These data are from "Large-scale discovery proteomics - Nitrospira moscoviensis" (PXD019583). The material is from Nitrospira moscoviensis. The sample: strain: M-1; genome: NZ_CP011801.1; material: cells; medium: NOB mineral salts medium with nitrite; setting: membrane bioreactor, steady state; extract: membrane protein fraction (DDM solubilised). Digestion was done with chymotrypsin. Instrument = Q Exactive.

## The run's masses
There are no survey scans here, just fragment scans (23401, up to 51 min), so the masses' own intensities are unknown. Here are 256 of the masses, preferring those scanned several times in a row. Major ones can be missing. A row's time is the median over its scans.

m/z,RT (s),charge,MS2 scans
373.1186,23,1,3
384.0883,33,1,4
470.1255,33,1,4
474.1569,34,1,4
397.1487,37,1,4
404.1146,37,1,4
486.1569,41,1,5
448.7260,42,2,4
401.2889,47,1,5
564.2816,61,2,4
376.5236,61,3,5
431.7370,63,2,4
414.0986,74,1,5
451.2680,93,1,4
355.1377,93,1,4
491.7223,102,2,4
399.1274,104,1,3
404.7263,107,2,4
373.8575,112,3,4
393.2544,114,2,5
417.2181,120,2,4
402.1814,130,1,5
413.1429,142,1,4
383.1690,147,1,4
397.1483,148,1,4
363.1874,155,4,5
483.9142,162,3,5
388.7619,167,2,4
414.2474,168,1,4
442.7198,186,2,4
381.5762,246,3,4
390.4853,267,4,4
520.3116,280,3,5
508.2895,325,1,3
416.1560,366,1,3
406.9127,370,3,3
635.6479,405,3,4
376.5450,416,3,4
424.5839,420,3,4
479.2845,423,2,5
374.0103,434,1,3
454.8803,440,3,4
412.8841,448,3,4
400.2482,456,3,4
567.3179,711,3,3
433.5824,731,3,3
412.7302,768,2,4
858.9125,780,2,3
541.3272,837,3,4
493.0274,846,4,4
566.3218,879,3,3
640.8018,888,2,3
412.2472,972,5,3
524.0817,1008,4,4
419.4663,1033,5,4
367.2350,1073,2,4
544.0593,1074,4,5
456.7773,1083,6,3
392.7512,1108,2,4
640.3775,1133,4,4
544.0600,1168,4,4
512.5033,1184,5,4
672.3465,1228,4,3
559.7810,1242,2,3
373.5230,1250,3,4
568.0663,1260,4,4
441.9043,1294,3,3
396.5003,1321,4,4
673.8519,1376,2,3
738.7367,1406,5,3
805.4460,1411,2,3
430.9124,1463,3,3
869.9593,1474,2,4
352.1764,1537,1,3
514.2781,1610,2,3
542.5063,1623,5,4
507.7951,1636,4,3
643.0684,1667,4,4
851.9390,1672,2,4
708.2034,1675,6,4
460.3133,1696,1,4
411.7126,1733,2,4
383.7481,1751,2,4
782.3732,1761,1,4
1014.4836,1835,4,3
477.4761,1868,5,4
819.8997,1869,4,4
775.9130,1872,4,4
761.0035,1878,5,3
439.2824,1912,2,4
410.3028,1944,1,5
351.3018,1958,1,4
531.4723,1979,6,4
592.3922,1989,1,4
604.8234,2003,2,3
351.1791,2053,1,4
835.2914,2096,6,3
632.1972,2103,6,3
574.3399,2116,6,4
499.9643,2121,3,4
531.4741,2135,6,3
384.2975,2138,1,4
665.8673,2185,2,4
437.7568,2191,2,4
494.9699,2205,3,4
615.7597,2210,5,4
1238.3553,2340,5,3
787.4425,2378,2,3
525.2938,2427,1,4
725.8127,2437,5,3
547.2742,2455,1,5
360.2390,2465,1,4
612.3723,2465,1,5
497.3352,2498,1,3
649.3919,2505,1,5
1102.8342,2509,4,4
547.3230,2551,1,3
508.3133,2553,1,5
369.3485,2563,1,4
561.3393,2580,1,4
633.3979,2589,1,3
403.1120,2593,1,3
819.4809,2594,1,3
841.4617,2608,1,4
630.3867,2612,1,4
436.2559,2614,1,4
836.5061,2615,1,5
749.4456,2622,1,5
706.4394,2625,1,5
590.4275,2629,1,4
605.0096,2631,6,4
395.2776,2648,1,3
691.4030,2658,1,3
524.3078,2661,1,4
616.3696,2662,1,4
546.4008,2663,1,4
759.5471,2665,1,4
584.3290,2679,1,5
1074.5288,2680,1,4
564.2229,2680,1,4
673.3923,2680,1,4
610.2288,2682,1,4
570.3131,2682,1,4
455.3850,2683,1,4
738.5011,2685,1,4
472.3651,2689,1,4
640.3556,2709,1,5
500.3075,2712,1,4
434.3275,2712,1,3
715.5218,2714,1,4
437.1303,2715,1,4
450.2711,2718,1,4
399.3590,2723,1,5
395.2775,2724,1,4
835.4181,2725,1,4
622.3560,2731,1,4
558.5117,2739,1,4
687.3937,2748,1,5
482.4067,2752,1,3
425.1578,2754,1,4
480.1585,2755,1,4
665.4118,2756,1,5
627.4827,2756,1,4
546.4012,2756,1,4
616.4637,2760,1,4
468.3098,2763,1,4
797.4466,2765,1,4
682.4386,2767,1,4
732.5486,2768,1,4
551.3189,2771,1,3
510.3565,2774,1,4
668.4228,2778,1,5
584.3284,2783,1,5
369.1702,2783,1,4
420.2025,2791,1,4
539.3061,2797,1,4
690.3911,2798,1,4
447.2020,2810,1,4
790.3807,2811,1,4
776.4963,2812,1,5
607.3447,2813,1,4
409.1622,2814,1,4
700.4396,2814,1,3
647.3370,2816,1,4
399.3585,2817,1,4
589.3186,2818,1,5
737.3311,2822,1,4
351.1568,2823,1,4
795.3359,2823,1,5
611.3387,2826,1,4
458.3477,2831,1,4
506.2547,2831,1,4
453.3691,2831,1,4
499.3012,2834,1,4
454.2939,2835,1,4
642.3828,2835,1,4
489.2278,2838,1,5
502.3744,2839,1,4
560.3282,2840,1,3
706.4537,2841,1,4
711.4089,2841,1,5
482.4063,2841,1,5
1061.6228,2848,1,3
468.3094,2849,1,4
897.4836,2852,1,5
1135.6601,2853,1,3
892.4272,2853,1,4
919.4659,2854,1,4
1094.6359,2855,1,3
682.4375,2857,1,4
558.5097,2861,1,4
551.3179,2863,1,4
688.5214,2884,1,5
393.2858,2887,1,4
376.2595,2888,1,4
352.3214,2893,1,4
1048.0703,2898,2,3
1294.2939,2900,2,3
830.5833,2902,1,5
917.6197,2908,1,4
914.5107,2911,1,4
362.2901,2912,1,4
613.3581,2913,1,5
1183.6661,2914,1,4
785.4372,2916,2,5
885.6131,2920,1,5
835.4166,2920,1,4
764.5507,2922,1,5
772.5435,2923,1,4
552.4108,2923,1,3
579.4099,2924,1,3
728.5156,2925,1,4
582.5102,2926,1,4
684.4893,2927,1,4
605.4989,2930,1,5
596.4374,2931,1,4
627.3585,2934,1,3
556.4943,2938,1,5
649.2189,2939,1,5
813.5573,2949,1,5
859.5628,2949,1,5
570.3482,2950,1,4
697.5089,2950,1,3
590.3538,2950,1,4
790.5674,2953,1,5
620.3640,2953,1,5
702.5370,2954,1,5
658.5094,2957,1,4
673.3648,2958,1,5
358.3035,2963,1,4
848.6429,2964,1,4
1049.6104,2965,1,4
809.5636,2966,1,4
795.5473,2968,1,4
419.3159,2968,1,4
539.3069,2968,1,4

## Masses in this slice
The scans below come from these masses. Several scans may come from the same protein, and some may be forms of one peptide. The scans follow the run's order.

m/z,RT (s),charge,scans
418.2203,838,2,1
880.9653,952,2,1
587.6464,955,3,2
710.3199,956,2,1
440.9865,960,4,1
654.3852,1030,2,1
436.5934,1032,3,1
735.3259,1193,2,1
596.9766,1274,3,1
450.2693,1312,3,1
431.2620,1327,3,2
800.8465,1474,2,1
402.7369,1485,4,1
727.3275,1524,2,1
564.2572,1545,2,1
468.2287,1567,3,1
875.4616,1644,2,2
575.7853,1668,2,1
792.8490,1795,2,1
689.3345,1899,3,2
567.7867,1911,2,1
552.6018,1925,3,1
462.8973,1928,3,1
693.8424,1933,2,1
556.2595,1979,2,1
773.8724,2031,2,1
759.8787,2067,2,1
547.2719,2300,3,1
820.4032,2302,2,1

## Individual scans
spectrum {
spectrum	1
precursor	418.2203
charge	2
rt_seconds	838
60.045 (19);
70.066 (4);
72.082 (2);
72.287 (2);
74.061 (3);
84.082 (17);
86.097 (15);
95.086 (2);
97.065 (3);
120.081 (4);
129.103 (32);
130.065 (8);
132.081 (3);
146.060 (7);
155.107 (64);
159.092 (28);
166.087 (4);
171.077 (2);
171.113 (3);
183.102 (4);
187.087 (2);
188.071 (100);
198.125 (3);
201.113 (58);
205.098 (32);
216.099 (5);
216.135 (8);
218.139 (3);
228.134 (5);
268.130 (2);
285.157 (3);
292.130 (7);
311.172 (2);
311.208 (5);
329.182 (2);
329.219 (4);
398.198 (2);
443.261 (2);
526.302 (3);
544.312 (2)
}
First choice: SKLNTSW
Probability: 90%
Runners-up: nothing close
Protein: Putative Nitrite oxidoreductase, alpha subunit (NITMOv2_4538, A0A0K2GJY5)
Marked peaks:
60.045  a1
74.061  imm. T
84.082  imm. K-NH3
86.097  imm. L/I
159.092  imm. W
187.087  y1-H2O
198.125  b2-H2O
205.098  y1
216.135  b2
292.130  y2
311.172  int(LNT-H2O)
311.208  b3-H2O
329.182  int(LNT)
329.219  b3
443.261  b4
526.302  b5-H2O
544.312  b5

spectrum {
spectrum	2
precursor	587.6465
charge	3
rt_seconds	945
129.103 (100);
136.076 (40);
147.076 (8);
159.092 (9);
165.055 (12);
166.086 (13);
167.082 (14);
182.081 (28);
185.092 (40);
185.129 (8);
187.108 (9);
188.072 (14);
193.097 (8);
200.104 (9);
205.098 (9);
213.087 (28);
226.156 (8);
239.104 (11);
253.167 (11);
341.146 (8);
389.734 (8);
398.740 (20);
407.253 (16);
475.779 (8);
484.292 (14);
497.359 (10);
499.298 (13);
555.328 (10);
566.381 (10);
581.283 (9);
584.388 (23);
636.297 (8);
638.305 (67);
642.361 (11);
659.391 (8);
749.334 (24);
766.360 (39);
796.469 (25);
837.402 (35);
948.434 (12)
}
First choice: IRKVSPDQAQGGRYW
Probability: 99%
Runners-up: nothing close
Protein: Putative Nitrite oxidoreductase, alpha subunit (NITMOv2_4538, A0A0K2GJY5)
Marked peaks:
136.076  imm. Y
159.092  imm. W
167.082  int(SP-H2O)
185.092  int(SP)
187.108  int(VS)
200.104  int(QA)
205.098  y1
213.087  int(PD)
253.167  b2-NH3
341.146  int(PDQ)
389.734  b7-H2O^2
398.740  b7^2
497.359  b4
566.381  b5-H2O
581.283  y4
584.388  b5
638.305  y5
749.334  y6-NH3
766.360  y6
796.469  b7
837.402  y7
948.434  y8-NH3

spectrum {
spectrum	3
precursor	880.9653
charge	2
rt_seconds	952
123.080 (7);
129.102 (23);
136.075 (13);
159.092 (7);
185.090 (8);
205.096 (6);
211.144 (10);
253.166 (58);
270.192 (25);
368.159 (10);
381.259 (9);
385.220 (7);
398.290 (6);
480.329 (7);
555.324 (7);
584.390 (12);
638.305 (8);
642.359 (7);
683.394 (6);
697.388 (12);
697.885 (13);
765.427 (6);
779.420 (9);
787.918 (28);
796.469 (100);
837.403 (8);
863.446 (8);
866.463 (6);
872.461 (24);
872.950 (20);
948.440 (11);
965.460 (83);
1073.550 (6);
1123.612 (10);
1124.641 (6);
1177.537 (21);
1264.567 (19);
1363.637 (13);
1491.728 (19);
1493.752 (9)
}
Same neutral mass as scan 2, at another charge and at about the same time. Recurring here: scan 2's b5, b7, y1, y5 and y7.
First choice: IRKVSPDQAQGGRYW
Probability: 99%
Runners-up: nothing close
Protein: Putative Nitrite oxidoreductase, alpha subunit (NITMOv2_4538, A0A0K2GJY5)
Marked peaks:
136.075  imm. Y
159.092  imm. W
185.090  int(SP)
205.096  y1
253.166  b2-NH3
270.192  b2
368.159  y2
381.259  b3-NH3
398.290  b3
480.329  b4-NH3
584.390  b5
638.305  y5
697.388  b13^2
697.885  b13^2 13C
796.469  b7
837.403  y7
872.461  p-NH3^2
948.440  y8-NH3
965.460  y8
1123.612  b10
1177.537  y10
1264.567  y11
1363.637  y12
1491.728  y13

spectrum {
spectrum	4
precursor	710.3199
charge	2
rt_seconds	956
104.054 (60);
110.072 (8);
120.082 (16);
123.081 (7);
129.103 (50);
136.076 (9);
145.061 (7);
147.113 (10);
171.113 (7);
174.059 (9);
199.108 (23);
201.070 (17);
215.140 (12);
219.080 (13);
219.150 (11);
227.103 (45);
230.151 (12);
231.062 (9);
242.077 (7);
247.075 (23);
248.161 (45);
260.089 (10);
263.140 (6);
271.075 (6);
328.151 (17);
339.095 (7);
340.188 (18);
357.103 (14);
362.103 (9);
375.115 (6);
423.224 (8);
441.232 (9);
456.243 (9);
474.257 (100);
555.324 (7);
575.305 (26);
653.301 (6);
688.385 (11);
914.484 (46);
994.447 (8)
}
First choice: MDDGSPELTPETK
Probability: 99%
Runners-up: nothing close
Protein: Putative Nitrite oxidoreductase, alpha subunit (NITMOv2_4538, A0A0K2GJY5)
Marked peaks:
104.054  imm. M
129.103  y1-H2O
145.061  int(GS)
147.113  y1
171.113  int(TP-CO)
199.108  int(TP)
215.140  int(LT)
219.080  a2
227.103  int(PE)
230.151  y2-H2O
231.062  int(DD)
242.077  int(DGS-H2O)
247.075  b2
248.161  y2
260.089  int(DGS)
328.151  int(TPE)
340.188  int(PEL)
362.103  b3
375.115  int(DDGS)
441.232  int(PELT)
456.243  y4-H2O
474.257  y4
575.305  y5
688.385  y6
914.484  y8

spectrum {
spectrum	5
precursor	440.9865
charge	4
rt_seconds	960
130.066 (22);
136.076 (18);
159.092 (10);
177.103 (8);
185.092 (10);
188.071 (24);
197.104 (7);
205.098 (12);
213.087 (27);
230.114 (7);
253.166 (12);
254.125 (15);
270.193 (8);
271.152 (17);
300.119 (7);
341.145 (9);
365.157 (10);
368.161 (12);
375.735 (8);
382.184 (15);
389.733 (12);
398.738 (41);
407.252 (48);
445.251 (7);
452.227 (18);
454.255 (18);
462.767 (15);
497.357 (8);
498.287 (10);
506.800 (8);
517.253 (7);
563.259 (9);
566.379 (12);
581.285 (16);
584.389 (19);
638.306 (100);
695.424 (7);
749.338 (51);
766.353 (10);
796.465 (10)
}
Same neutral mass as scan 2, in a different charge state and at about the same time. The peaks in common include that scan's b4, b5, b7, b7^2, y1, y4 and y5.
First choice: IRKVSPDQAQGGRYW
Probability: 99%
Runners-up: nothing close
Protein: Putative Nitrite oxidoreductase, alpha subunit (NITMOv2_4538, A0A0K2GJY5)
Marked peaks:
136.076  imm. Y
159.092  imm. W
185.092  int(SP)
205.098  y1
213.087  int(PD)
253.166  b2-NH3
270.193  b2
271.152  int(GGR)
300.119  int(SPD)
341.145  int(PDQ)
368.161  y2
389.733  b7-H2O^2
398.738  b7^2
454.255  b8-NH3^2
462.767  b8^2
497.357  b4
498.287  b9^2
566.379  b5-H2O
581.285  y4
584.389  b5
638.306  y5
749.338  y6-NH3
796.465  b7

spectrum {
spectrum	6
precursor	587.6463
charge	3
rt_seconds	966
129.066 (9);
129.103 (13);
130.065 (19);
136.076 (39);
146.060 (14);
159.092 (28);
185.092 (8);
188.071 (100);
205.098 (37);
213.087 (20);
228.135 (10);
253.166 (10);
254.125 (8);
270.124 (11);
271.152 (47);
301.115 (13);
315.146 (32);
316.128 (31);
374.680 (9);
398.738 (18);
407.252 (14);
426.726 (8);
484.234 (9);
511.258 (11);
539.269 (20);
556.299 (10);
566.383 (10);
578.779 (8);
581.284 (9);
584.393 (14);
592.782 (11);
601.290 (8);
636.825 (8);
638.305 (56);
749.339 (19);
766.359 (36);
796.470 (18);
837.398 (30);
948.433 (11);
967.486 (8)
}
Same neutral mass as scan 5, in a different charge state and at about the same time. Recurring here: that scan's b5, b7, b7^2, y1, y4 and y5.
First choice: IRKVSPDQAQGGRYW
Probability: 99%
Runners-up: nothing close
Protein: Putative Nitrite oxidoreductase, alpha subunit (NITMOv2_4538, A0A0K2GJY5)
Marked peaks:
136.076  imm. Y
159.092  imm. W
185.092  int(SP)
205.098  y1
213.087  int(PD)
253.166  b2-NH3
271.152  int(GGR)
398.738  b7^2
566.383  b5-H2O
581.284  y4
584.393  b5
638.305  y5
749.339  y6-NH3
766.359  y6
796.470  b7
837.398  y7
948.433  y8-NH3

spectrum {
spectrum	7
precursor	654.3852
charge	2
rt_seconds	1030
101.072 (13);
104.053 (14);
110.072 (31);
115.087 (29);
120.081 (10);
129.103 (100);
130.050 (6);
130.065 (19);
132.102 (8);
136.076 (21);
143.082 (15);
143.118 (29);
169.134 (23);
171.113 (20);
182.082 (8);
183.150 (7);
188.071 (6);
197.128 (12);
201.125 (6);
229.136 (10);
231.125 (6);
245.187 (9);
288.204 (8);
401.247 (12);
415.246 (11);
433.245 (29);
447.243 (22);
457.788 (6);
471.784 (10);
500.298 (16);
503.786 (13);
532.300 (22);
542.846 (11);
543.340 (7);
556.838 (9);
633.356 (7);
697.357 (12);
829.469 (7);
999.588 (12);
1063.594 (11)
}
First choice: KHRAGM[Oxidation]PVLGIL
Probability: 90%
Runners-up: nothing close
Protein: Putative Nitrite oxidoreductase, alpha subunit (NITMOv2_4538, A0A0K2GJY5)
Marked peaks:
104.053  imm. M
110.072  imm. H
132.102  y1
245.187  y2
447.243  b8^2
503.786  b9^2
532.300  b10^2
633.356  b6-CH4SO
697.357  b6
999.588  b10-CH4SO
1063.594  b10

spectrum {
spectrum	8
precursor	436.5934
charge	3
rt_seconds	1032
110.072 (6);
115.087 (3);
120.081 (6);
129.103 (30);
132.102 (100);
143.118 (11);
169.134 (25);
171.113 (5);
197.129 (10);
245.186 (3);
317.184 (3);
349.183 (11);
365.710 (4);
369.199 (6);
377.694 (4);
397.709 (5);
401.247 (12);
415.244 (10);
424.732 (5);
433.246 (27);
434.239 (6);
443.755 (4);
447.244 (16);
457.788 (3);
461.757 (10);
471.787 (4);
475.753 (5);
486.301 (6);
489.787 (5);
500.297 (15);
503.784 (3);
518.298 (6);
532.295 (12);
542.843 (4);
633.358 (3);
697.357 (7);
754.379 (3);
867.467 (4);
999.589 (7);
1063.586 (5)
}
Same neutral mass as scan 7, in a different charge state and at about the same time. The peaks in common include that scan's b6, b8^2, b9^2, b10, b10^2, y1 and y2.
First choice: KHRAGM[Oxidation]PVLGIL
Probability: 99%
Runners-up: nothing close
Protein: Putative Nitrite oxidoreductase, alpha subunit (NITMOv2_4538, A0A0K2GJY5)
Marked peaks:
110.072  imm. H
132.102  y1
143.118  int(LG-CO)
169.134  int(PV-CO)
171.113  int(LG)
197.129  int(PV)
245.186  y2
349.183  b6^2
397.709  b7^2
447.244  b8^2
503.784  b9^2
532.295  b10^2
633.358  b6-CH4SO
697.357  b6
999.589  b10-CH4SO
1063.586  b10

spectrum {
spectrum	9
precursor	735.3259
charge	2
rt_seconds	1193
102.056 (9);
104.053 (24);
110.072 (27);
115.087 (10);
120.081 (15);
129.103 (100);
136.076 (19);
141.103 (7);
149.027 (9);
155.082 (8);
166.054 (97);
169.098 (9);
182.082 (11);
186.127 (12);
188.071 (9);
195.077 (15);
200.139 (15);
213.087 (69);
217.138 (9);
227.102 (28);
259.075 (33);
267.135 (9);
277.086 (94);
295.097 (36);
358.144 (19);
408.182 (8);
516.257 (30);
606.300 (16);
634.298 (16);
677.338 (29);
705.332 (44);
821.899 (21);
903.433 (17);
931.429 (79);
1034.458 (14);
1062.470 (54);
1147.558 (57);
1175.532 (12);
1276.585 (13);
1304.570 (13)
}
First choice: REQGYAPEMIEM[Oxidation]
Probability: 99%
Runners-up: nothing close
Protein: Putative Nitrite oxidoreductase, alpha subunit (NITMOv2_4538, A0A0K2GJY5)
Marked peaks:
102.056  imm. E
104.053  imm. M
136.076  imm. Y
141.103  int(AP-CO)
166.054  y1
169.098  int(AP)
227.102  int(PE)
277.086  y2-H2O
295.097  y2
358.144  int(PEM)
408.182  y3
606.300  a5
634.298  b5
677.338  a6
705.332  b6
903.433  a8
931.429  b8
1062.470  b9

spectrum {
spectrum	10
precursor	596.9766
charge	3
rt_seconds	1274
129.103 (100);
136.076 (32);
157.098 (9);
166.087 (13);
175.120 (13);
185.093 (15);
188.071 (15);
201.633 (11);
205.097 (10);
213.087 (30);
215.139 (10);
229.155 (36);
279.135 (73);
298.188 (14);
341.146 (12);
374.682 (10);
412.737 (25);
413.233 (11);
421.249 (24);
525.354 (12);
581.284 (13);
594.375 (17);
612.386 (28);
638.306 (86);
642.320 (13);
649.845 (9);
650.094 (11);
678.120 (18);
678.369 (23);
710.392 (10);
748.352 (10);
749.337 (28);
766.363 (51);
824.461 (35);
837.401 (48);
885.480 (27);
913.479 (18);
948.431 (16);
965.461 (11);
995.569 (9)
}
Compared with scan 2, the neutral mass is about 27.99 Da heavier. Shared peaks include that scan's y1, y4, y5, y6 and y7. Shifted by that mass, divided by the ion's charge: scan 2's b4 to 525.354, b5 to 612.386, b7 to 824.461, b7^2 to 412.737.
First choice: [Formyl]-IRKVSPDQAQGGRYW
Probability: 85%
Runners-up: nothing close
Protein: Putative Nitrite oxidoreductase, alpha subunit (NITMOv2_4538, A0A0K2GJY5)
Marked peaks:
136.076  imm. Y
157.098  int(SP-CO)
185.093  int(SP)
205.097  y1
213.087  int(PD)
298.188  b2
341.146  int(PDQ)
412.737  b7^2
525.354  b4
581.284  y4
594.375  b5-H2O
612.386  b5
638.306  y5
749.337  y6-NH3
766.363  y6
824.461  b7
837.401  y7
948.431  y8-NH3
965.461  y8

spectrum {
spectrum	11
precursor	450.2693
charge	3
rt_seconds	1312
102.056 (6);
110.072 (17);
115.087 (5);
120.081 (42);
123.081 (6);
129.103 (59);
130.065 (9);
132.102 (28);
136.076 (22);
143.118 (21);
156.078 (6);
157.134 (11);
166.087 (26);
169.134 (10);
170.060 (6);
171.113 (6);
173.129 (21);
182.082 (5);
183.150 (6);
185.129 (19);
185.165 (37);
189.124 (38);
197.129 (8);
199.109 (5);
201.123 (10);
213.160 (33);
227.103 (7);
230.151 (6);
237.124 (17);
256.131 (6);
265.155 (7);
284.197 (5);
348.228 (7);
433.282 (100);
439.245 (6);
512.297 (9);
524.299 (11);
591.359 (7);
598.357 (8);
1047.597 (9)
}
First choice: KHRAGMPVLGILG
Probability: 85%
Runners-up: nothing close
Protein: Putative Nitrite oxidoreductase, alpha subunit (NITMOv2_4538, A0A0K2GJY5)
Marked peaks:
110.072  imm. H
171.113  y2-H2O
189.124  y2
284.197  y3-H2O
439.245  b8^2
524.299  b10^2
1047.597  b10

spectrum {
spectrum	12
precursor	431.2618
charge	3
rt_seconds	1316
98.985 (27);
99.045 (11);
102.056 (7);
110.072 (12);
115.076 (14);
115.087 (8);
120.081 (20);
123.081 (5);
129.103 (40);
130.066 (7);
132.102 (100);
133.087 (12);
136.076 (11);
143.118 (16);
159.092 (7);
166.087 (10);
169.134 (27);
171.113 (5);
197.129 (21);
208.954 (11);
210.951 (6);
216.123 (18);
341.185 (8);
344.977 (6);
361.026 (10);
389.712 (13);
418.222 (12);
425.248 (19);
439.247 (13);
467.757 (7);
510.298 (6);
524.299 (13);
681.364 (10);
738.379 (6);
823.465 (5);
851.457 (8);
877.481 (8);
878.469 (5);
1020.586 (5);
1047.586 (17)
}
Relative to scan 7, this peptide measures about 15.99 Da lighter. Shared peaks include scan 7's y1. Moved by the same mass, divided by the ion's charge: that scan's b6 to 681.364, b8^2 to 439.247, b10 to 1047.586, b10^2 to 524.299.
First choice: KHRAGMPVLGIL
Probability: 90%
Runners-up: nothing close
Protein: Putative Nitrite oxidoreductase, alpha subunit (NITMOv2_4538, A0A0K2GJY5)
Marked peaks:
110.072  imm. H
132.102  y1
341.185  b6^2
389.712  b7^2
439.247  b8^2
524.299  b10^2
681.364  b6
877.481  b8
1047.586  b10

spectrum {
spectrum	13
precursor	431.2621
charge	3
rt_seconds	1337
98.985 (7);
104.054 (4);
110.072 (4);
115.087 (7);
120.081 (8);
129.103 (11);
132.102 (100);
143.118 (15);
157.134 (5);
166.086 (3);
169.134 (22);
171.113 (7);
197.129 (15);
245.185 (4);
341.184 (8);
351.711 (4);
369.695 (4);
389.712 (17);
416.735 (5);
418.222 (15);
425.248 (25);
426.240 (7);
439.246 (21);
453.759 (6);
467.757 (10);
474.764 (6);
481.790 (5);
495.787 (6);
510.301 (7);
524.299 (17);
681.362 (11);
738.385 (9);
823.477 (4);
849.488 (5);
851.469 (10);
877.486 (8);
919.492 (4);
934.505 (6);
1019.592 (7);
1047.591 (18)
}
Same precursor as scan 12 and at about the same time. Shared peaks include that scan's b6, b6^2, b7^2, b8, b8^2, b10, b10^2 and y1.
First choice: KHRAGMPVLGIL
Probability: 99%
Runners-up: nothing close
Protein: Putative Nitrite oxidoreductase, alpha subunit (NITMOv2_4538, A0A0K2GJY5)
Marked peaks:
104.054  imm. M
110.072  imm. H
132.102  y1
143.118  int(LG-CO)
169.134  int(PV-CO)
171.113  int(LG)
197.129  int(PV)
245.185  y2
341.184  b6^2
389.712  b7^2
439.246  b8^2
495.787  b9^2
524.299  b10^2
681.362  b6
849.488  a8
877.486  b8
1019.592  a10
1047.591  b10

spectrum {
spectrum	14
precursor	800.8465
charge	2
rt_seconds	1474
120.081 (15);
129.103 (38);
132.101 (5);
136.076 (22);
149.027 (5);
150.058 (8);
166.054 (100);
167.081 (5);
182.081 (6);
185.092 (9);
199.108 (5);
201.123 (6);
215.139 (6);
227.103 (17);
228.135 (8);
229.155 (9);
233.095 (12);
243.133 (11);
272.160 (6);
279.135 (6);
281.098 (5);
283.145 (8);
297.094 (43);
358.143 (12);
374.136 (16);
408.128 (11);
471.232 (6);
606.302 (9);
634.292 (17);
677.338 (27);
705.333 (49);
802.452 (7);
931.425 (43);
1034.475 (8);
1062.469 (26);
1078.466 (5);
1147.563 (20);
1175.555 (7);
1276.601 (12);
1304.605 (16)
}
Against scan 9, the neutral mass is about 131.04 Da heavier. Recurring here: scan 9's b5, b6, b8, b9 and y1.
First choice: REQGYAPEMIEMM[Oxidation]
Probability: 90%
Runners-up: REQGYAPEMIEM[Oxidation]M (prob. 5%)
Protein: Putative Nitrite oxidoreductase, alpha subunit (NITMOv2_4538, A0A0K2GJY5)
Marked peaks for the first candidate:
136.076  imm. Y
166.054  y1
199.108  int(PE-CO)
215.139  int(IE-CO)
227.103  int(PE)
233.095  y2-CH4SO
243.133  int(IE)
297.094  y2
358.143  int(PEM)
408.128  y3-H2O
471.232  b4
606.302  a5
634.292  b5
677.338  a6
705.333  b6
931.425  b8
1034.475  a9
1062.469  b9
1147.563  a10
1175.555  b10
1276.601  a11
1304.605  b11

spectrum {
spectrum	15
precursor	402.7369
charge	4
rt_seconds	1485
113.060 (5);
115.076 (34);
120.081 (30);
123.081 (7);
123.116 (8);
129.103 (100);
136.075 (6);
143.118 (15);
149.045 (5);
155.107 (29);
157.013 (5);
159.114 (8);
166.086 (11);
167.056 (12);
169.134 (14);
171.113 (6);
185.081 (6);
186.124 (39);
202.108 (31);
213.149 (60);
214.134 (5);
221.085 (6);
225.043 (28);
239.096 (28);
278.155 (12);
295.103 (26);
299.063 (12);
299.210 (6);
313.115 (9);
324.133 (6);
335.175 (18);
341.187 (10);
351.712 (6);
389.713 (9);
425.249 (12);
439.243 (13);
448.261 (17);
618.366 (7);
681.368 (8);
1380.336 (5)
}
Against scan 13, this peptide measures about 316.15 Da heavier. Shared peaks include scan 13's b6, b6^2, b7^2 and b8^2. Shifted by that mass: scan 13's y1 to 448.261 (y4 here).
First choice: KHRAGMPVLGILGKM
Probability: 99%
Runners-up: nothing close
Protein: Putative Nitrite oxidoreductase, alpha subunit (NITMOv2_4538, A0A0K2GJY5)
Marked peaks:
278.155  y2
335.175  y3
341.187  b6^2
389.713  b7^2
439.243  b8^2
448.261  y4
618.366  y6
681.368  b6

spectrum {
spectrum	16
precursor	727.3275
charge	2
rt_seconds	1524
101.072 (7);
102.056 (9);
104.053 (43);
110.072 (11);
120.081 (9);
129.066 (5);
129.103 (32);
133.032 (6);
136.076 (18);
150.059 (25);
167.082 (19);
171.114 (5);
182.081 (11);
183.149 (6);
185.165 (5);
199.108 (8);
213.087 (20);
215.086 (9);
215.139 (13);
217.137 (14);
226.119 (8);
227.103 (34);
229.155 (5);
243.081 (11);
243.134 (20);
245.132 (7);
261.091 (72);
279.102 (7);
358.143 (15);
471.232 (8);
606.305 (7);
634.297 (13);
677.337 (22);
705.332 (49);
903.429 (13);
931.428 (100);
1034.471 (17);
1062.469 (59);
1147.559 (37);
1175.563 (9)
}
Compared with scan 9, this peptide measures about 16.00 Da lighter. Recurring here: that scan's b5, b6, b8 and b9. Moved by the same mass: scan 9's y1 to 150.059, y2 to 279.102.
First choice: REQGYAPEMIEM
Probability: 99%
Runners-up: nothing close
Protein: Putative Nitrite oxidoreductase, alpha subunit (NITMOv2_4538, A0A0K2GJY5)
Marked peaks:
101.072  imm. Q
102.056  imm. E
104.053  imm. M
136.076  imm. Y
150.059  y1
199.108  int(PE-CO)
215.139  int(IE-CO)
217.137  int(MI-CO)
227.103  int(PE)
243.134  int(IE)
245.132  int(MI)
261.091  y2-H2O
279.102  y2
358.143  int(PEM)
471.232  b4
606.305  a5
634.297  b5
677.337  a6
705.332  b6
903.429  a8
931.428  b8
1034.471  a9
1062.469  b9
1147.559  a10
1175.563  b10

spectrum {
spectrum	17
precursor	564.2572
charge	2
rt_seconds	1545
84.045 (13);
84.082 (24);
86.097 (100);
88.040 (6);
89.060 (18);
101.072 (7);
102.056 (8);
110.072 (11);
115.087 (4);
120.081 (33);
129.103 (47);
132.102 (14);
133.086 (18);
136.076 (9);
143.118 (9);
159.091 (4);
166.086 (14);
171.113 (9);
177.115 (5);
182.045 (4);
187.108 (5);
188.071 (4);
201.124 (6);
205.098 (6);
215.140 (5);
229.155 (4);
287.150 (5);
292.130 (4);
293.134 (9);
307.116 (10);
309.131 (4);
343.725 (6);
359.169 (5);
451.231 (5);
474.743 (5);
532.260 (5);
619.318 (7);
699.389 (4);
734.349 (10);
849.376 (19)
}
First choice: DSRFLDDM[Oxidation]L
Probability: 99%
Runners-up: nothing close
Protein: Putative Nitrite oxidoreductase, alpha subunit (NITMOv2_4538, A0A0K2GJY5)
Marked peaks:
86.097  imm. L/I
88.040  a1
120.081  imm. F
132.102  y1
215.140  y2-CH4SO
359.169  b3
532.260  p-CH4SO^2
619.318  b5
734.349  b6
849.376  b7

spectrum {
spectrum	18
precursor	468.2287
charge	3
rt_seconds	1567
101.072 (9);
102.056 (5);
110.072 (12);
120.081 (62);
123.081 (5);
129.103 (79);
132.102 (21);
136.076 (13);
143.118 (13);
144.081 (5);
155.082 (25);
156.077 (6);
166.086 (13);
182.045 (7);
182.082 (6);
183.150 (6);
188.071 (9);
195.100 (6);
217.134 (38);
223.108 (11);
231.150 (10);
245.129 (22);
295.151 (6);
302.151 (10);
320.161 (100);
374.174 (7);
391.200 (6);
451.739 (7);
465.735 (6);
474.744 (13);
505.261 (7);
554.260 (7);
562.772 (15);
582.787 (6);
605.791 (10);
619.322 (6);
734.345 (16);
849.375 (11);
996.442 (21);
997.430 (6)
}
First choice: KFDSRFLDDM[Oxidation]L
Probability: 90%
Runners-up: nothing close
Protein: Putative Nitrite oxidoreductase, alpha subunit (NITMOv2_4538, A0A0K2GJY5)
Marked peaks:
120.081  imm. F
132.102  y1
374.174  b3-NH3
391.200  b3
505.261  b8^2
554.260  b9-NH3^2
562.772  b9^2

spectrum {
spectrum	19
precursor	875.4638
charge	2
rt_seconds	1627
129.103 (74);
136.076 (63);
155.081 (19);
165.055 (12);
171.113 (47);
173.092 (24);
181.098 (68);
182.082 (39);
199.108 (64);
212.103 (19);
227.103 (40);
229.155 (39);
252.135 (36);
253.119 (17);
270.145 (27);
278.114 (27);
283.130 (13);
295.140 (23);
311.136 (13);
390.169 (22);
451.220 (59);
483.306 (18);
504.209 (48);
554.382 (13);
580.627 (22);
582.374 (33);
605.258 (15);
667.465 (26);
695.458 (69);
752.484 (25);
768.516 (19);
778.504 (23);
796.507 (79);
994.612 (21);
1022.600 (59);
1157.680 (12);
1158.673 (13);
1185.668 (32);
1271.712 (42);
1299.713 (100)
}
First choice: GARVVVITPEYNPTAY
Probability: 99%
Runners-up: nothing close
Protein: Putative Nitrite oxidoreductase, alpha subunit (NITMOv2_4538, A0A0K2GJY5)
Marked peaks:
136.076  imm. Y
155.081  int(TA-H2O)
171.113  int(TP-CO)
173.092  int(TA)
181.098  int(TP-H2O)
182.082  y1
199.108  int(TP)
212.103  int(NP)
227.103  int(PE)
252.135  int(PTA-H2O)
253.119  y2
270.145  int(PTA)
278.114  int(YN)
390.169  int(PEY)
451.220  y4
483.306  b5
504.209  int(PEYN)
554.382  a6
582.374  b6
667.465  a7
695.458  b7
768.516  a8
796.507  b8
994.612  a10
1022.600  b10
1185.668  b11
1271.712  a12
1299.713  b12

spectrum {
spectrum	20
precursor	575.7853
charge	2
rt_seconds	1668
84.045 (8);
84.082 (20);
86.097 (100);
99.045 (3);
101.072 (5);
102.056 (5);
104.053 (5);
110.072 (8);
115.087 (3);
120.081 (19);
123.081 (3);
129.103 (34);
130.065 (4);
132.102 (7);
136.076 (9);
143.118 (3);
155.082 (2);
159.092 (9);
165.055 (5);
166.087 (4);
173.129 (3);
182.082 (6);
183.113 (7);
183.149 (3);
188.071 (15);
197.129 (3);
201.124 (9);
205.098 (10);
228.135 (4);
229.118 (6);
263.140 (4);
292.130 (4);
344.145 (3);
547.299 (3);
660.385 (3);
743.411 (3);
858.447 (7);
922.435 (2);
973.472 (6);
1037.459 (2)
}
First choice: LDDM[Oxidation]LRVSW
Probability: 99%
Runners-up: nothing close
Protein: Putative Nitrite oxidoreductase, alpha subunit (NITMOv2_4538, A0A0K2GJY5)
Marked peaks:
86.097  imm. L/I
104.053  imm. M
159.092  imm. W
201.124  a2
205.098  y1
229.118  b2
292.130  y2
344.145  b3
547.299  y4
660.385  y5
858.447  y7-CH4SO
922.435  y7
973.472  y8-CH4SO
1037.459  y8

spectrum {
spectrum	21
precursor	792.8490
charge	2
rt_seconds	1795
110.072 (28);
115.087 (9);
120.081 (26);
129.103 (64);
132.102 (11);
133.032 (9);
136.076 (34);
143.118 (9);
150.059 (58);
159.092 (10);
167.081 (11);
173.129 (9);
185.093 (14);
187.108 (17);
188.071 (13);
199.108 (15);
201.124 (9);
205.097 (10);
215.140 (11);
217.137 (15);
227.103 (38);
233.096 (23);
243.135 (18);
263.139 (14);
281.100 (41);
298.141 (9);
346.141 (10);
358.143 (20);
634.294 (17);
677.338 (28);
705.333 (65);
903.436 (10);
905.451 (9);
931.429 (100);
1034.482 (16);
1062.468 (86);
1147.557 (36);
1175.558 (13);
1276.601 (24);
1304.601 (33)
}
Relative to scan 14, this peptide measures about 15.99 Da lighter. The peaks in common include scan 14's b5, b6, b8, b9, b10 and b11. Shifted by that mass: scan 14's y1 to 150.059, y2 to 281.100.
First choice: REQGYAPEMIEMM
Probability: 99%
Runners-up: nothing close
Protein: Putative Nitrite oxidoreductase, alpha subunit (NITMOv2_4538, A0A0K2GJY5)
Marked peaks:
136.076  imm. Y
150.059  y1
199.108  int(PE-CO)
215.140  int(IE-CO)
227.103  int(PE)
243.135  int(IE)
281.100  y2
298.141  int(APE)
358.143  int(PEM)
634.294  b5
677.338  a6
705.333  b6
903.436  a8
931.429  b8
1062.468  b9
1147.557  a10
1175.558  b10
1276.601  a11
1304.601  b11

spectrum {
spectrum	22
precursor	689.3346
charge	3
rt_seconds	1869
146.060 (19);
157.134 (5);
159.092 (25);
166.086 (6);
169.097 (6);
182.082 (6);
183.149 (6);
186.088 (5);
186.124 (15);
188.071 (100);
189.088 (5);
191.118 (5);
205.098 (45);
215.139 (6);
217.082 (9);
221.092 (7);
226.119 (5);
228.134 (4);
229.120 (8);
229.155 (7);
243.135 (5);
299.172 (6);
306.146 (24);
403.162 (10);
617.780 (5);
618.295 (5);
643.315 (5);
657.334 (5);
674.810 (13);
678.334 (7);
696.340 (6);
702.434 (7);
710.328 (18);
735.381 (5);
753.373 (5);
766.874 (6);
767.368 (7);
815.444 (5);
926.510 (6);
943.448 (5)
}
First choice: GKMGNTRM[Oxidation]N[Deamidated]GGINALLDTW
Probability: 50%
Runners-up: GKM[Oxidation]GNTRMN[Deamidated]GGINALLDTW (prob. 25%); GKMGN[Deamidated]TRM[Oxidation]NGGINALLDTW (prob. 10%)
Protein: Putative Nitrite oxidoreductase, alpha subunit (NITMOv2_4538, A0A0K2GJY5), if the peptide is right
Marked peaks for the first candidate:
159.092  imm. W
169.097  b2-NH3
186.124  b2
205.098  y1
228.134  int(GGI)
299.172  int(INA)
306.146  y2
403.162  y3-H2O
674.810  b13^2
710.328  b14^2
766.874  b15^2
943.448  b9-CH4SO

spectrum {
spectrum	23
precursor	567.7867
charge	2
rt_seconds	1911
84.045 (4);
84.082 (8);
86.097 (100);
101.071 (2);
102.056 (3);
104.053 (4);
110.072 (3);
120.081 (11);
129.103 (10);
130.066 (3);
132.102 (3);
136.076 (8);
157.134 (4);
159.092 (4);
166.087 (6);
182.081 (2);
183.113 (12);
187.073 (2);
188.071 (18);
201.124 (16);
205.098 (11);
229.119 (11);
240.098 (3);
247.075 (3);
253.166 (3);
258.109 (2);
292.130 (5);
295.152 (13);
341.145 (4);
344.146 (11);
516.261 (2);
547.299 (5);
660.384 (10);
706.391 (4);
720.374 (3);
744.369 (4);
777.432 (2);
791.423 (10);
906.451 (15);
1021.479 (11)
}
Compared with scan 20, this peptide measures about 16.00 Da lighter. Recurring here: scan 20's b2, b3, y1, y2, y4 and y5. Moved by the same mass: that scan's y7 to 906.451, y8 to 1021.479.
First choice: LDDMLRVSW
Probability: 99%
Runners-up: nothing close
Protein: Putative Nitrite oxidoreductase, alpha subunit (NITMOv2_4538, A0A0K2GJY5)
Marked peaks:
86.097  imm. L/I
104.053  imm. M
159.092  imm. W
201.124  a2
205.098  y1
229.119  b2
247.075  int(DM)
292.130  y2
344.146  b3
516.261  int(DMLR)
547.299  y4
660.384  y5
744.369  b6
791.423  y6
906.451  y7
1021.479  y8

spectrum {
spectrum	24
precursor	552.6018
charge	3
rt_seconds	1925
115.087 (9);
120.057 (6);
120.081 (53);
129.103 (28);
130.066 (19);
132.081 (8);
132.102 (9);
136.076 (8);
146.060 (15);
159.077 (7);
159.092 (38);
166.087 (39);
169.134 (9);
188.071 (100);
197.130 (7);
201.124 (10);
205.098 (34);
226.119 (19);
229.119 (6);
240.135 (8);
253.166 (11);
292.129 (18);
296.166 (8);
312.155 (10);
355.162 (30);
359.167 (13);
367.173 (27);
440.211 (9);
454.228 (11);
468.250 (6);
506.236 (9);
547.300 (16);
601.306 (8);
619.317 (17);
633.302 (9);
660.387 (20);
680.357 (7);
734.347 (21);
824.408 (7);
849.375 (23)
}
Relative to scan 20, this peptide measures about 505.23 Da heavier. Recurring here: that scan's y1, y2, y4 and y5. Moved by the same mass: scan 20's b2 to 734.347 (b6 here), b3 to 849.375 (b7 here).
First choice: DSRFLDDM[Oxidation]LRVSW
Probability: 99%
Runners-up: nothing close
Protein: Putative Nitrite oxidoreductase, alpha subunit (NITMOv2_4538, A0A0K2GJY5)
Marked peaks:
120.081  imm. F
159.092  imm. W
205.098  y1
292.129  y2
359.167  b3
506.236  b4
547.300  y4
601.306  b5-H2O
619.317  b5
633.302  b10^2
660.387  y5
734.347  b6
849.375  b7

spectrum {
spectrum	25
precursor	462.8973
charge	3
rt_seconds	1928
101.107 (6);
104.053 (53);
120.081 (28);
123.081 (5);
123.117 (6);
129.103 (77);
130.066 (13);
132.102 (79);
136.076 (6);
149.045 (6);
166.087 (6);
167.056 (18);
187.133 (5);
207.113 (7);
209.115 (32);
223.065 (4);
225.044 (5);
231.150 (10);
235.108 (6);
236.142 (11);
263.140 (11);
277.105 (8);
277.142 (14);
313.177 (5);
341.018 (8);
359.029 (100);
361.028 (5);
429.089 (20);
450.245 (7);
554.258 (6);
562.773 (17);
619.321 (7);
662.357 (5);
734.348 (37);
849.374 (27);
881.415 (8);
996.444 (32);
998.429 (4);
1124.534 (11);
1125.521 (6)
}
First choice: KFDSRFLDDML
Probability: 60%
Runners-up: nothing close
Protein: Putative Nitrite oxidoreductase, alpha subunit (NITMOv2_4538, A0A0K2GJY5), if the peptide is right
Marked peaks:
101.107  a1
104.053  imm. M
120.081  imm. F
132.102  y1
263.140  y2
554.258  b9-NH3^2
562.773  b9^2
1124.534  b9

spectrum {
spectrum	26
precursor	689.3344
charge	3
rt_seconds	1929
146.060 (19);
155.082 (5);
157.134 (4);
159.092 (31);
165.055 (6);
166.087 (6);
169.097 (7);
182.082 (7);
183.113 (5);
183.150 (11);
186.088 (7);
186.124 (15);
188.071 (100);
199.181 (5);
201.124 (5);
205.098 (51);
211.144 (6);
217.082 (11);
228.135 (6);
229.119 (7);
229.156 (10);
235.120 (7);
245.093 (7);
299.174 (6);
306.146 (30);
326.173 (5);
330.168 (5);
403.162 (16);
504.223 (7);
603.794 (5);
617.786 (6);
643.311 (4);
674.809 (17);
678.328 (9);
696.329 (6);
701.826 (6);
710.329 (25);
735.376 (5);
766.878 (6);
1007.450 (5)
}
First choice: GKMGNTRM[Oxidation]N[Deamidated]GGINALLDTW
Probability: 55%
Runners-up: GKM[Oxidation]GNTRMN[Deamidated]GGINALLDTW (prob. 25%); GKM[Oxidation]GN[Deamidated]TRMNGGINALLDTW (prob. 5%)
Protein: Putative Nitrite oxidoreductase, alpha subunit (NITMOv2_4538, A0A0K2GJY5)
Marked peaks for the first candidate:
159.092  imm. W
169.097  b2-NH3
186.088  int(NA)
186.124  b2
201.124  int(LD-CO)
205.098  y1
217.082  int(DT)
228.135  int(IN)
229.119  int(LD)
299.174  int(INA)
306.146  y2
330.168  int(LDT)
403.162  y3-H2O
504.223  b9^2
617.786  b12^2
674.809  b13^2
710.329  b14^2
766.878  b15^2
1007.450  b9

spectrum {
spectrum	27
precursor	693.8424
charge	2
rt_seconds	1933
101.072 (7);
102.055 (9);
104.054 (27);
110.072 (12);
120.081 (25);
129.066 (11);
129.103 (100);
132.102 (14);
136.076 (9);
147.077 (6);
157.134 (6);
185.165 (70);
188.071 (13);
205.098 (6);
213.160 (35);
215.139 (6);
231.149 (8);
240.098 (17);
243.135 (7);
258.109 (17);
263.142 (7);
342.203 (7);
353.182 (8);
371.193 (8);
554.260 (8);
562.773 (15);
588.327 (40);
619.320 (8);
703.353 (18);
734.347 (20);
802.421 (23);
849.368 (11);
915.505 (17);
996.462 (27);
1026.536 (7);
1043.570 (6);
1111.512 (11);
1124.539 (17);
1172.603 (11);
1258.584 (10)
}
First choice: KFDSRFLDDML
Probability: 90%
Runners-up: nothing close
Protein: Putative Nitrite oxidoreductase, alpha subunit (NITMOv2_4538, A0A0K2GJY5)
Marked peaks:
104.054  imm. M
120.081  imm. F
132.102  y1
263.142  y2
554.260  b9-NH3^2
562.773  b9^2
1111.512  y9
1124.539  b9
1258.584  y10

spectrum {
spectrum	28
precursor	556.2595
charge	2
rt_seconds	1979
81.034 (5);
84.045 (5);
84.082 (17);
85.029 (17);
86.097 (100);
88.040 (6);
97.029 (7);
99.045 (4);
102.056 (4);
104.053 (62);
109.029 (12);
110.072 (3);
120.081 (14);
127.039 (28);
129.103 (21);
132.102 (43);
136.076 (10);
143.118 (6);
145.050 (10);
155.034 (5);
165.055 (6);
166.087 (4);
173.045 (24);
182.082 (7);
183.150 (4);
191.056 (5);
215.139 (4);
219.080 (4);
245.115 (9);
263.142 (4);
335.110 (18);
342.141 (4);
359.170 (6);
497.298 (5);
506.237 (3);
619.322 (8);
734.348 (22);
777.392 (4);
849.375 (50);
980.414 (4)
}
Against scan 17, this peptide measures about 16.00 Da lighter. Shared peaks include that scan's b3, b5, b6, b7 and y1.
First choice: DSRFLDDML
Probability: 99%
Runners-up: nothing close
Protein: Putative Nitrite oxidoreductase, alpha subunit (NITMOv2_4538, A0A0K2GJY5)
Marked peaks:
86.097  imm. L/I
88.040  a1
104.053  imm. M
120.081  imm. F
132.102  y1
263.142  y2
342.141  b3-NH3
359.170  b3
506.237  b4
619.322  b5
734.348  b6
849.375  b7
980.414  b8

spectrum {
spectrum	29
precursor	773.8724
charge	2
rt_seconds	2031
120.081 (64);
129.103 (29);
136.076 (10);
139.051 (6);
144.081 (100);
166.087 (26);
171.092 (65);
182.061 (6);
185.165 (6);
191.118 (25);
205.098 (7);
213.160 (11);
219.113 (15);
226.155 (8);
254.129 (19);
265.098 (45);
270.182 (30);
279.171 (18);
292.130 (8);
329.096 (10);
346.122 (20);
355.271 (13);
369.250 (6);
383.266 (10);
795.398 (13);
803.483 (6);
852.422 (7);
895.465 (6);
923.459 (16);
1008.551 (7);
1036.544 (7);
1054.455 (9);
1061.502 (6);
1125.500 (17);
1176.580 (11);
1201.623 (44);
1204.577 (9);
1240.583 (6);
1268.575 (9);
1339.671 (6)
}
First choice: [Formyl]-WMPLRPESDGALF
Probability: 40%
Runners-up: nothing close
Protein: Putative Nitrite oxidoreductase, alpha subunit (NITMOv2_4538, A0A0K2GJY5), if the peptide is right
Marked peaks:
120.081  imm. F
166.087  y1
279.171  y2
346.122  b2
1201.623  y11
1240.583  a11
1268.575  b11

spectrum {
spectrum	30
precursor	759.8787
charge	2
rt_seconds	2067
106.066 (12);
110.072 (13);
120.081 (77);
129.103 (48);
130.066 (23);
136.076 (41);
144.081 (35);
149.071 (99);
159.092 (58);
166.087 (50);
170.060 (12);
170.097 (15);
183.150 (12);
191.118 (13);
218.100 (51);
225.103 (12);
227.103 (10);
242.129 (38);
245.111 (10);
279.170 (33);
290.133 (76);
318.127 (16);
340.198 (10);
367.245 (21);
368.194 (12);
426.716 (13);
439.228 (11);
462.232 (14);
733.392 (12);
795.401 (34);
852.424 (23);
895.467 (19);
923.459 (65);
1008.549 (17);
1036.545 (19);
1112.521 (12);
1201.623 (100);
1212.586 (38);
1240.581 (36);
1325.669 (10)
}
First choice: WMPLRPESDGALF
Probability: 90%
Runners-up: nothing close
Protein: Putative Nitrite oxidoreductase, alpha subunit (NITMOv2_4538, A0A0K2GJY5)
Marked peaks:
120.081  imm. F
159.092  imm. W
166.087  y1
279.170  y2
290.133  a2
318.127  b2
367.245  int(PLR)
1112.521  b9
1201.623  y11
1212.586  a11
1240.581  b11

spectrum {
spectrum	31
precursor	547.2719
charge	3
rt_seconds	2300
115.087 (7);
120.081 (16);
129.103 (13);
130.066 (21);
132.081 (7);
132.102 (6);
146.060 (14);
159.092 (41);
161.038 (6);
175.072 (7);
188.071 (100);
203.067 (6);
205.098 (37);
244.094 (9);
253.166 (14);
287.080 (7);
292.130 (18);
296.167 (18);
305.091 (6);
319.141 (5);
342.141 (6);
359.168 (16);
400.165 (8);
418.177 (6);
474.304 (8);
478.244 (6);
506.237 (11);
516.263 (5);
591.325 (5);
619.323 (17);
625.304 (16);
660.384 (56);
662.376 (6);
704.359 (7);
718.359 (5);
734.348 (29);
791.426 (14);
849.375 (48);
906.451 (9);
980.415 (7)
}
Against scan 24, this peptide measures about 15.99 Da lighter. The peaks in common include that scan's b3, b4, b5, b6, b7, y1, y2 and y5. Moved by the same mass, divided by the ion's charge: that scan's b10^2 to 625.304.
First choice: DSRFLDDMLRVSW
Probability: 99%
Runners-up: nothing close
Protein: Putative Nitrite oxidoreductase, alpha subunit (NITMOv2_4538, A0A0K2GJY5)
Marked peaks:
120.081  imm. F
159.092  imm. W
175.072  a2
203.067  b2
205.098  y1
292.130  y2
342.141  b3-NH3
359.168  b3
478.244  a4
506.237  b4
516.263  int(DMLR)
591.325  a5
619.323  b5
625.304  b10^2
660.384  y5
718.359  b12^2
734.348  b6
791.426  y6
849.375  b7
906.451  y7
980.415  b8

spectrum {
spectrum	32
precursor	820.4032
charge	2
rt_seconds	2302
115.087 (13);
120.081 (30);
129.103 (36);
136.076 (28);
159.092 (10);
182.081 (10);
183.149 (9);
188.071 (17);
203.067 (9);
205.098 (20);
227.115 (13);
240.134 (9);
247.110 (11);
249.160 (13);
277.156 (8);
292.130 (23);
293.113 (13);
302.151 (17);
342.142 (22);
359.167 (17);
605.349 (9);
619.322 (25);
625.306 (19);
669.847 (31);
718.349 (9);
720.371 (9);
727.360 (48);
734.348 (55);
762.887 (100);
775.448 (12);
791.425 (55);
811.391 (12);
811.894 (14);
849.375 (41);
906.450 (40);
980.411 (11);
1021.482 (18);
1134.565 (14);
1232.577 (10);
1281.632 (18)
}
The same neutral mass as scan 31, in a different charge state and at about the same time. The peaks in common include scan 31's b7, b8, b10^2, b12^2, y1, y2, y6 and y7.
First choice: DSRFLDDMLRVSW
Probability: 99%
Runners-up: nothing close
Protein: Putative Nitrite oxidoreductase, alpha subunit (NITMOv2_4538, A0A0K2GJY5)
Marked peaks:
120.081  imm. F
159.092  imm. W
203.067  b2
205.098  y1
292.130  y2
342.142  b3-NH3
359.167  b3
619.322  b5
625.306  b10^2
718.349  b12^2
734.348  b6
762.887  y12^2
791.425  y6
811.391  p-H2O^2
811.894  p-NH3^2
849.375  b7
906.450  y7
980.411  b8
1021.482  y8
1134.565  y9
1232.577  b10-NH3
1281.632  y10

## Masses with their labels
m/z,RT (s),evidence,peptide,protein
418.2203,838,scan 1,SKLNTSW,"Putative Nitrite oxidoreductase, alpha subunit (A0A0K2GJY5)"
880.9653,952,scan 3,IRKVSPDQAQGGRYW,"Putative Nitrite oxidoreductase, alpha subunit (A0A0K2GJY5)"
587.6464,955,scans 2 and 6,IRKVSPDQAQGGRYW,"Putative Nitrite oxidoreductase, alpha subunit (A0A0K2GJY5)"
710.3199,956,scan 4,MDDGSPELTPETK,"Putative Nitrite oxidoreductase, alpha subunit (A0A0K2GJY5)"
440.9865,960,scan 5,IRKVSPDQAQGGRYW,"Putative Nitrite oxidoreductase, alpha subunit (A0A0K2GJY5)"
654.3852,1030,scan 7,KHRAGM[Oxidation]PVLGIL,"Putative Nitrite oxidoreductase, alpha subunit (A0A0K2GJY5)"
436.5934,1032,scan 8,KHRAGM[Oxidation]PVLGIL,"Putative Nitrite oxidoreductase, alpha subunit (A0A0K2GJY5)"
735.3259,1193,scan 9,REQGYAPEMIEM[Oxidation],"Putative Nitrite oxidoreductase, alpha subunit (A0A0K2GJY5)"
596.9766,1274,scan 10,[Formyl]-IRKVSPDQAQGGRYW,"Putative Nitrite oxidoreductase, alpha subunit (A0A0K2GJY5)"
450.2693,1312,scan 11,KHRAGMPVLGILG,"Putative Nitrite oxidoreductase, alpha subunit (A0A0K2GJY5)"
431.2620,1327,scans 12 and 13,KHRAGMPVLGIL,"Putative Nitrite oxidoreductase, alpha subunit (A0A0K2GJY5)"
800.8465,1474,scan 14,REQGYAPEMIEMM[Oxidation] (site uncertain),"Putative Nitrite oxidoreductase, alpha subunit (A0A0K2GJY5)"
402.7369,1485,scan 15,KHRAGMPVLGILGKM,"Putative Nitrite oxidoreductase, alpha subunit (A0A0K2GJY5)"
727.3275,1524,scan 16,REQGYAPEMIEM,"Putative Nitrite oxidoreductase, alpha subunit (A0A0K2GJY5)"
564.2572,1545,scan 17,DSRFLDDM[Oxidation]L,"Putative Nitrite oxidoreductase, alpha subunit (A0A0K2GJY5)"
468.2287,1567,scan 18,KFDSRFLDDM[Oxidation]L,"Putative Nitrite oxidoreductase, alpha subunit (A0A0K2GJY5)"
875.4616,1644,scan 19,GARVVVITPEYNPTAY,"Putative Nitrite oxidoreductase, alpha subunit (A0A0K2GJY5)"
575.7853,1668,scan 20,LDDM[Oxidation]LRVSW,"Putative Nitrite oxidoreductase, alpha subunit (A0A0K2GJY5)"
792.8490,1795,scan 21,REQGYAPEMIEMM,"Putative Nitrite oxidoreductase, alpha subunit (A0A0K2GJY5)"
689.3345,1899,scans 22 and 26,GKMGNTRM[Oxidation]N[Deamidated]GGINALLDTW (site uncertain),"Putative Nitrite oxidoreductase, alpha subunit (A0A0K2GJY5)"
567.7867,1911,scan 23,LDDMLRVSW,"Putative Nitrite oxidoreductase, alpha subunit (A0A0K2GJY5)"
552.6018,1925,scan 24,DSRFLDDM[Oxidation]LRVSW,"Putative Nitrite oxidoreductase, alpha subunit (A0A0K2GJY5)"
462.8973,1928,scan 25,KFDSRFLDDML (uncertain),"Putative Nitrite oxidoreductase, alpha subunit (A0A0K2GJY5), if the peptide is right"
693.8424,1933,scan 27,KFDSRFLDDML,"Putative Nitrite oxidoreductase, alpha subunit (A0A0K2GJY5)"
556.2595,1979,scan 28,DSRFLDDML,"Putative Nitrite oxidoreductase, alpha subunit (A0A0K2GJY5)"
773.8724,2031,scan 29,[Formyl]-WMPLRPESDGALF (only a guess),"Putative Nitrite oxidoreductase, alpha subunit (A0A0K2GJY5), if the peptide is right"
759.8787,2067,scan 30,WMPLRPESDGALF,"Putative Nitrite oxidoreductase, alpha subunit (A0A0K2GJY5)"
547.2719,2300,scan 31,DSRFLDDMLRVSW,"Putative Nitrite oxidoreductase, alpha subunit (A0A0K2GJY5)"
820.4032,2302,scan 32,DSRFLDDMLRVSW,"Putative Nitrite oxidoreductase, alpha subunit (A0A0K2GJY5)"

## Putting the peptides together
- Scans 1, 2, 3, 4, 5, 6, 7, 8, 9, 10, 11, 12, 13, 14, 15, 16, 17, 18, 19, 20, 21, 23, 24, 26, 27, 28, 30, 31 and 32: 15 peptides of Putative Nitrite oxidoreductase, alpha subunit (NITMOv2_4538, A0A0K2GJY5). These scans cover residues 144-156, 160-174, 202-214, 223-268, 300-306, 328-343 and 348-360 of its 1145 residues. Scans 22, 25 and 29 may belong here too.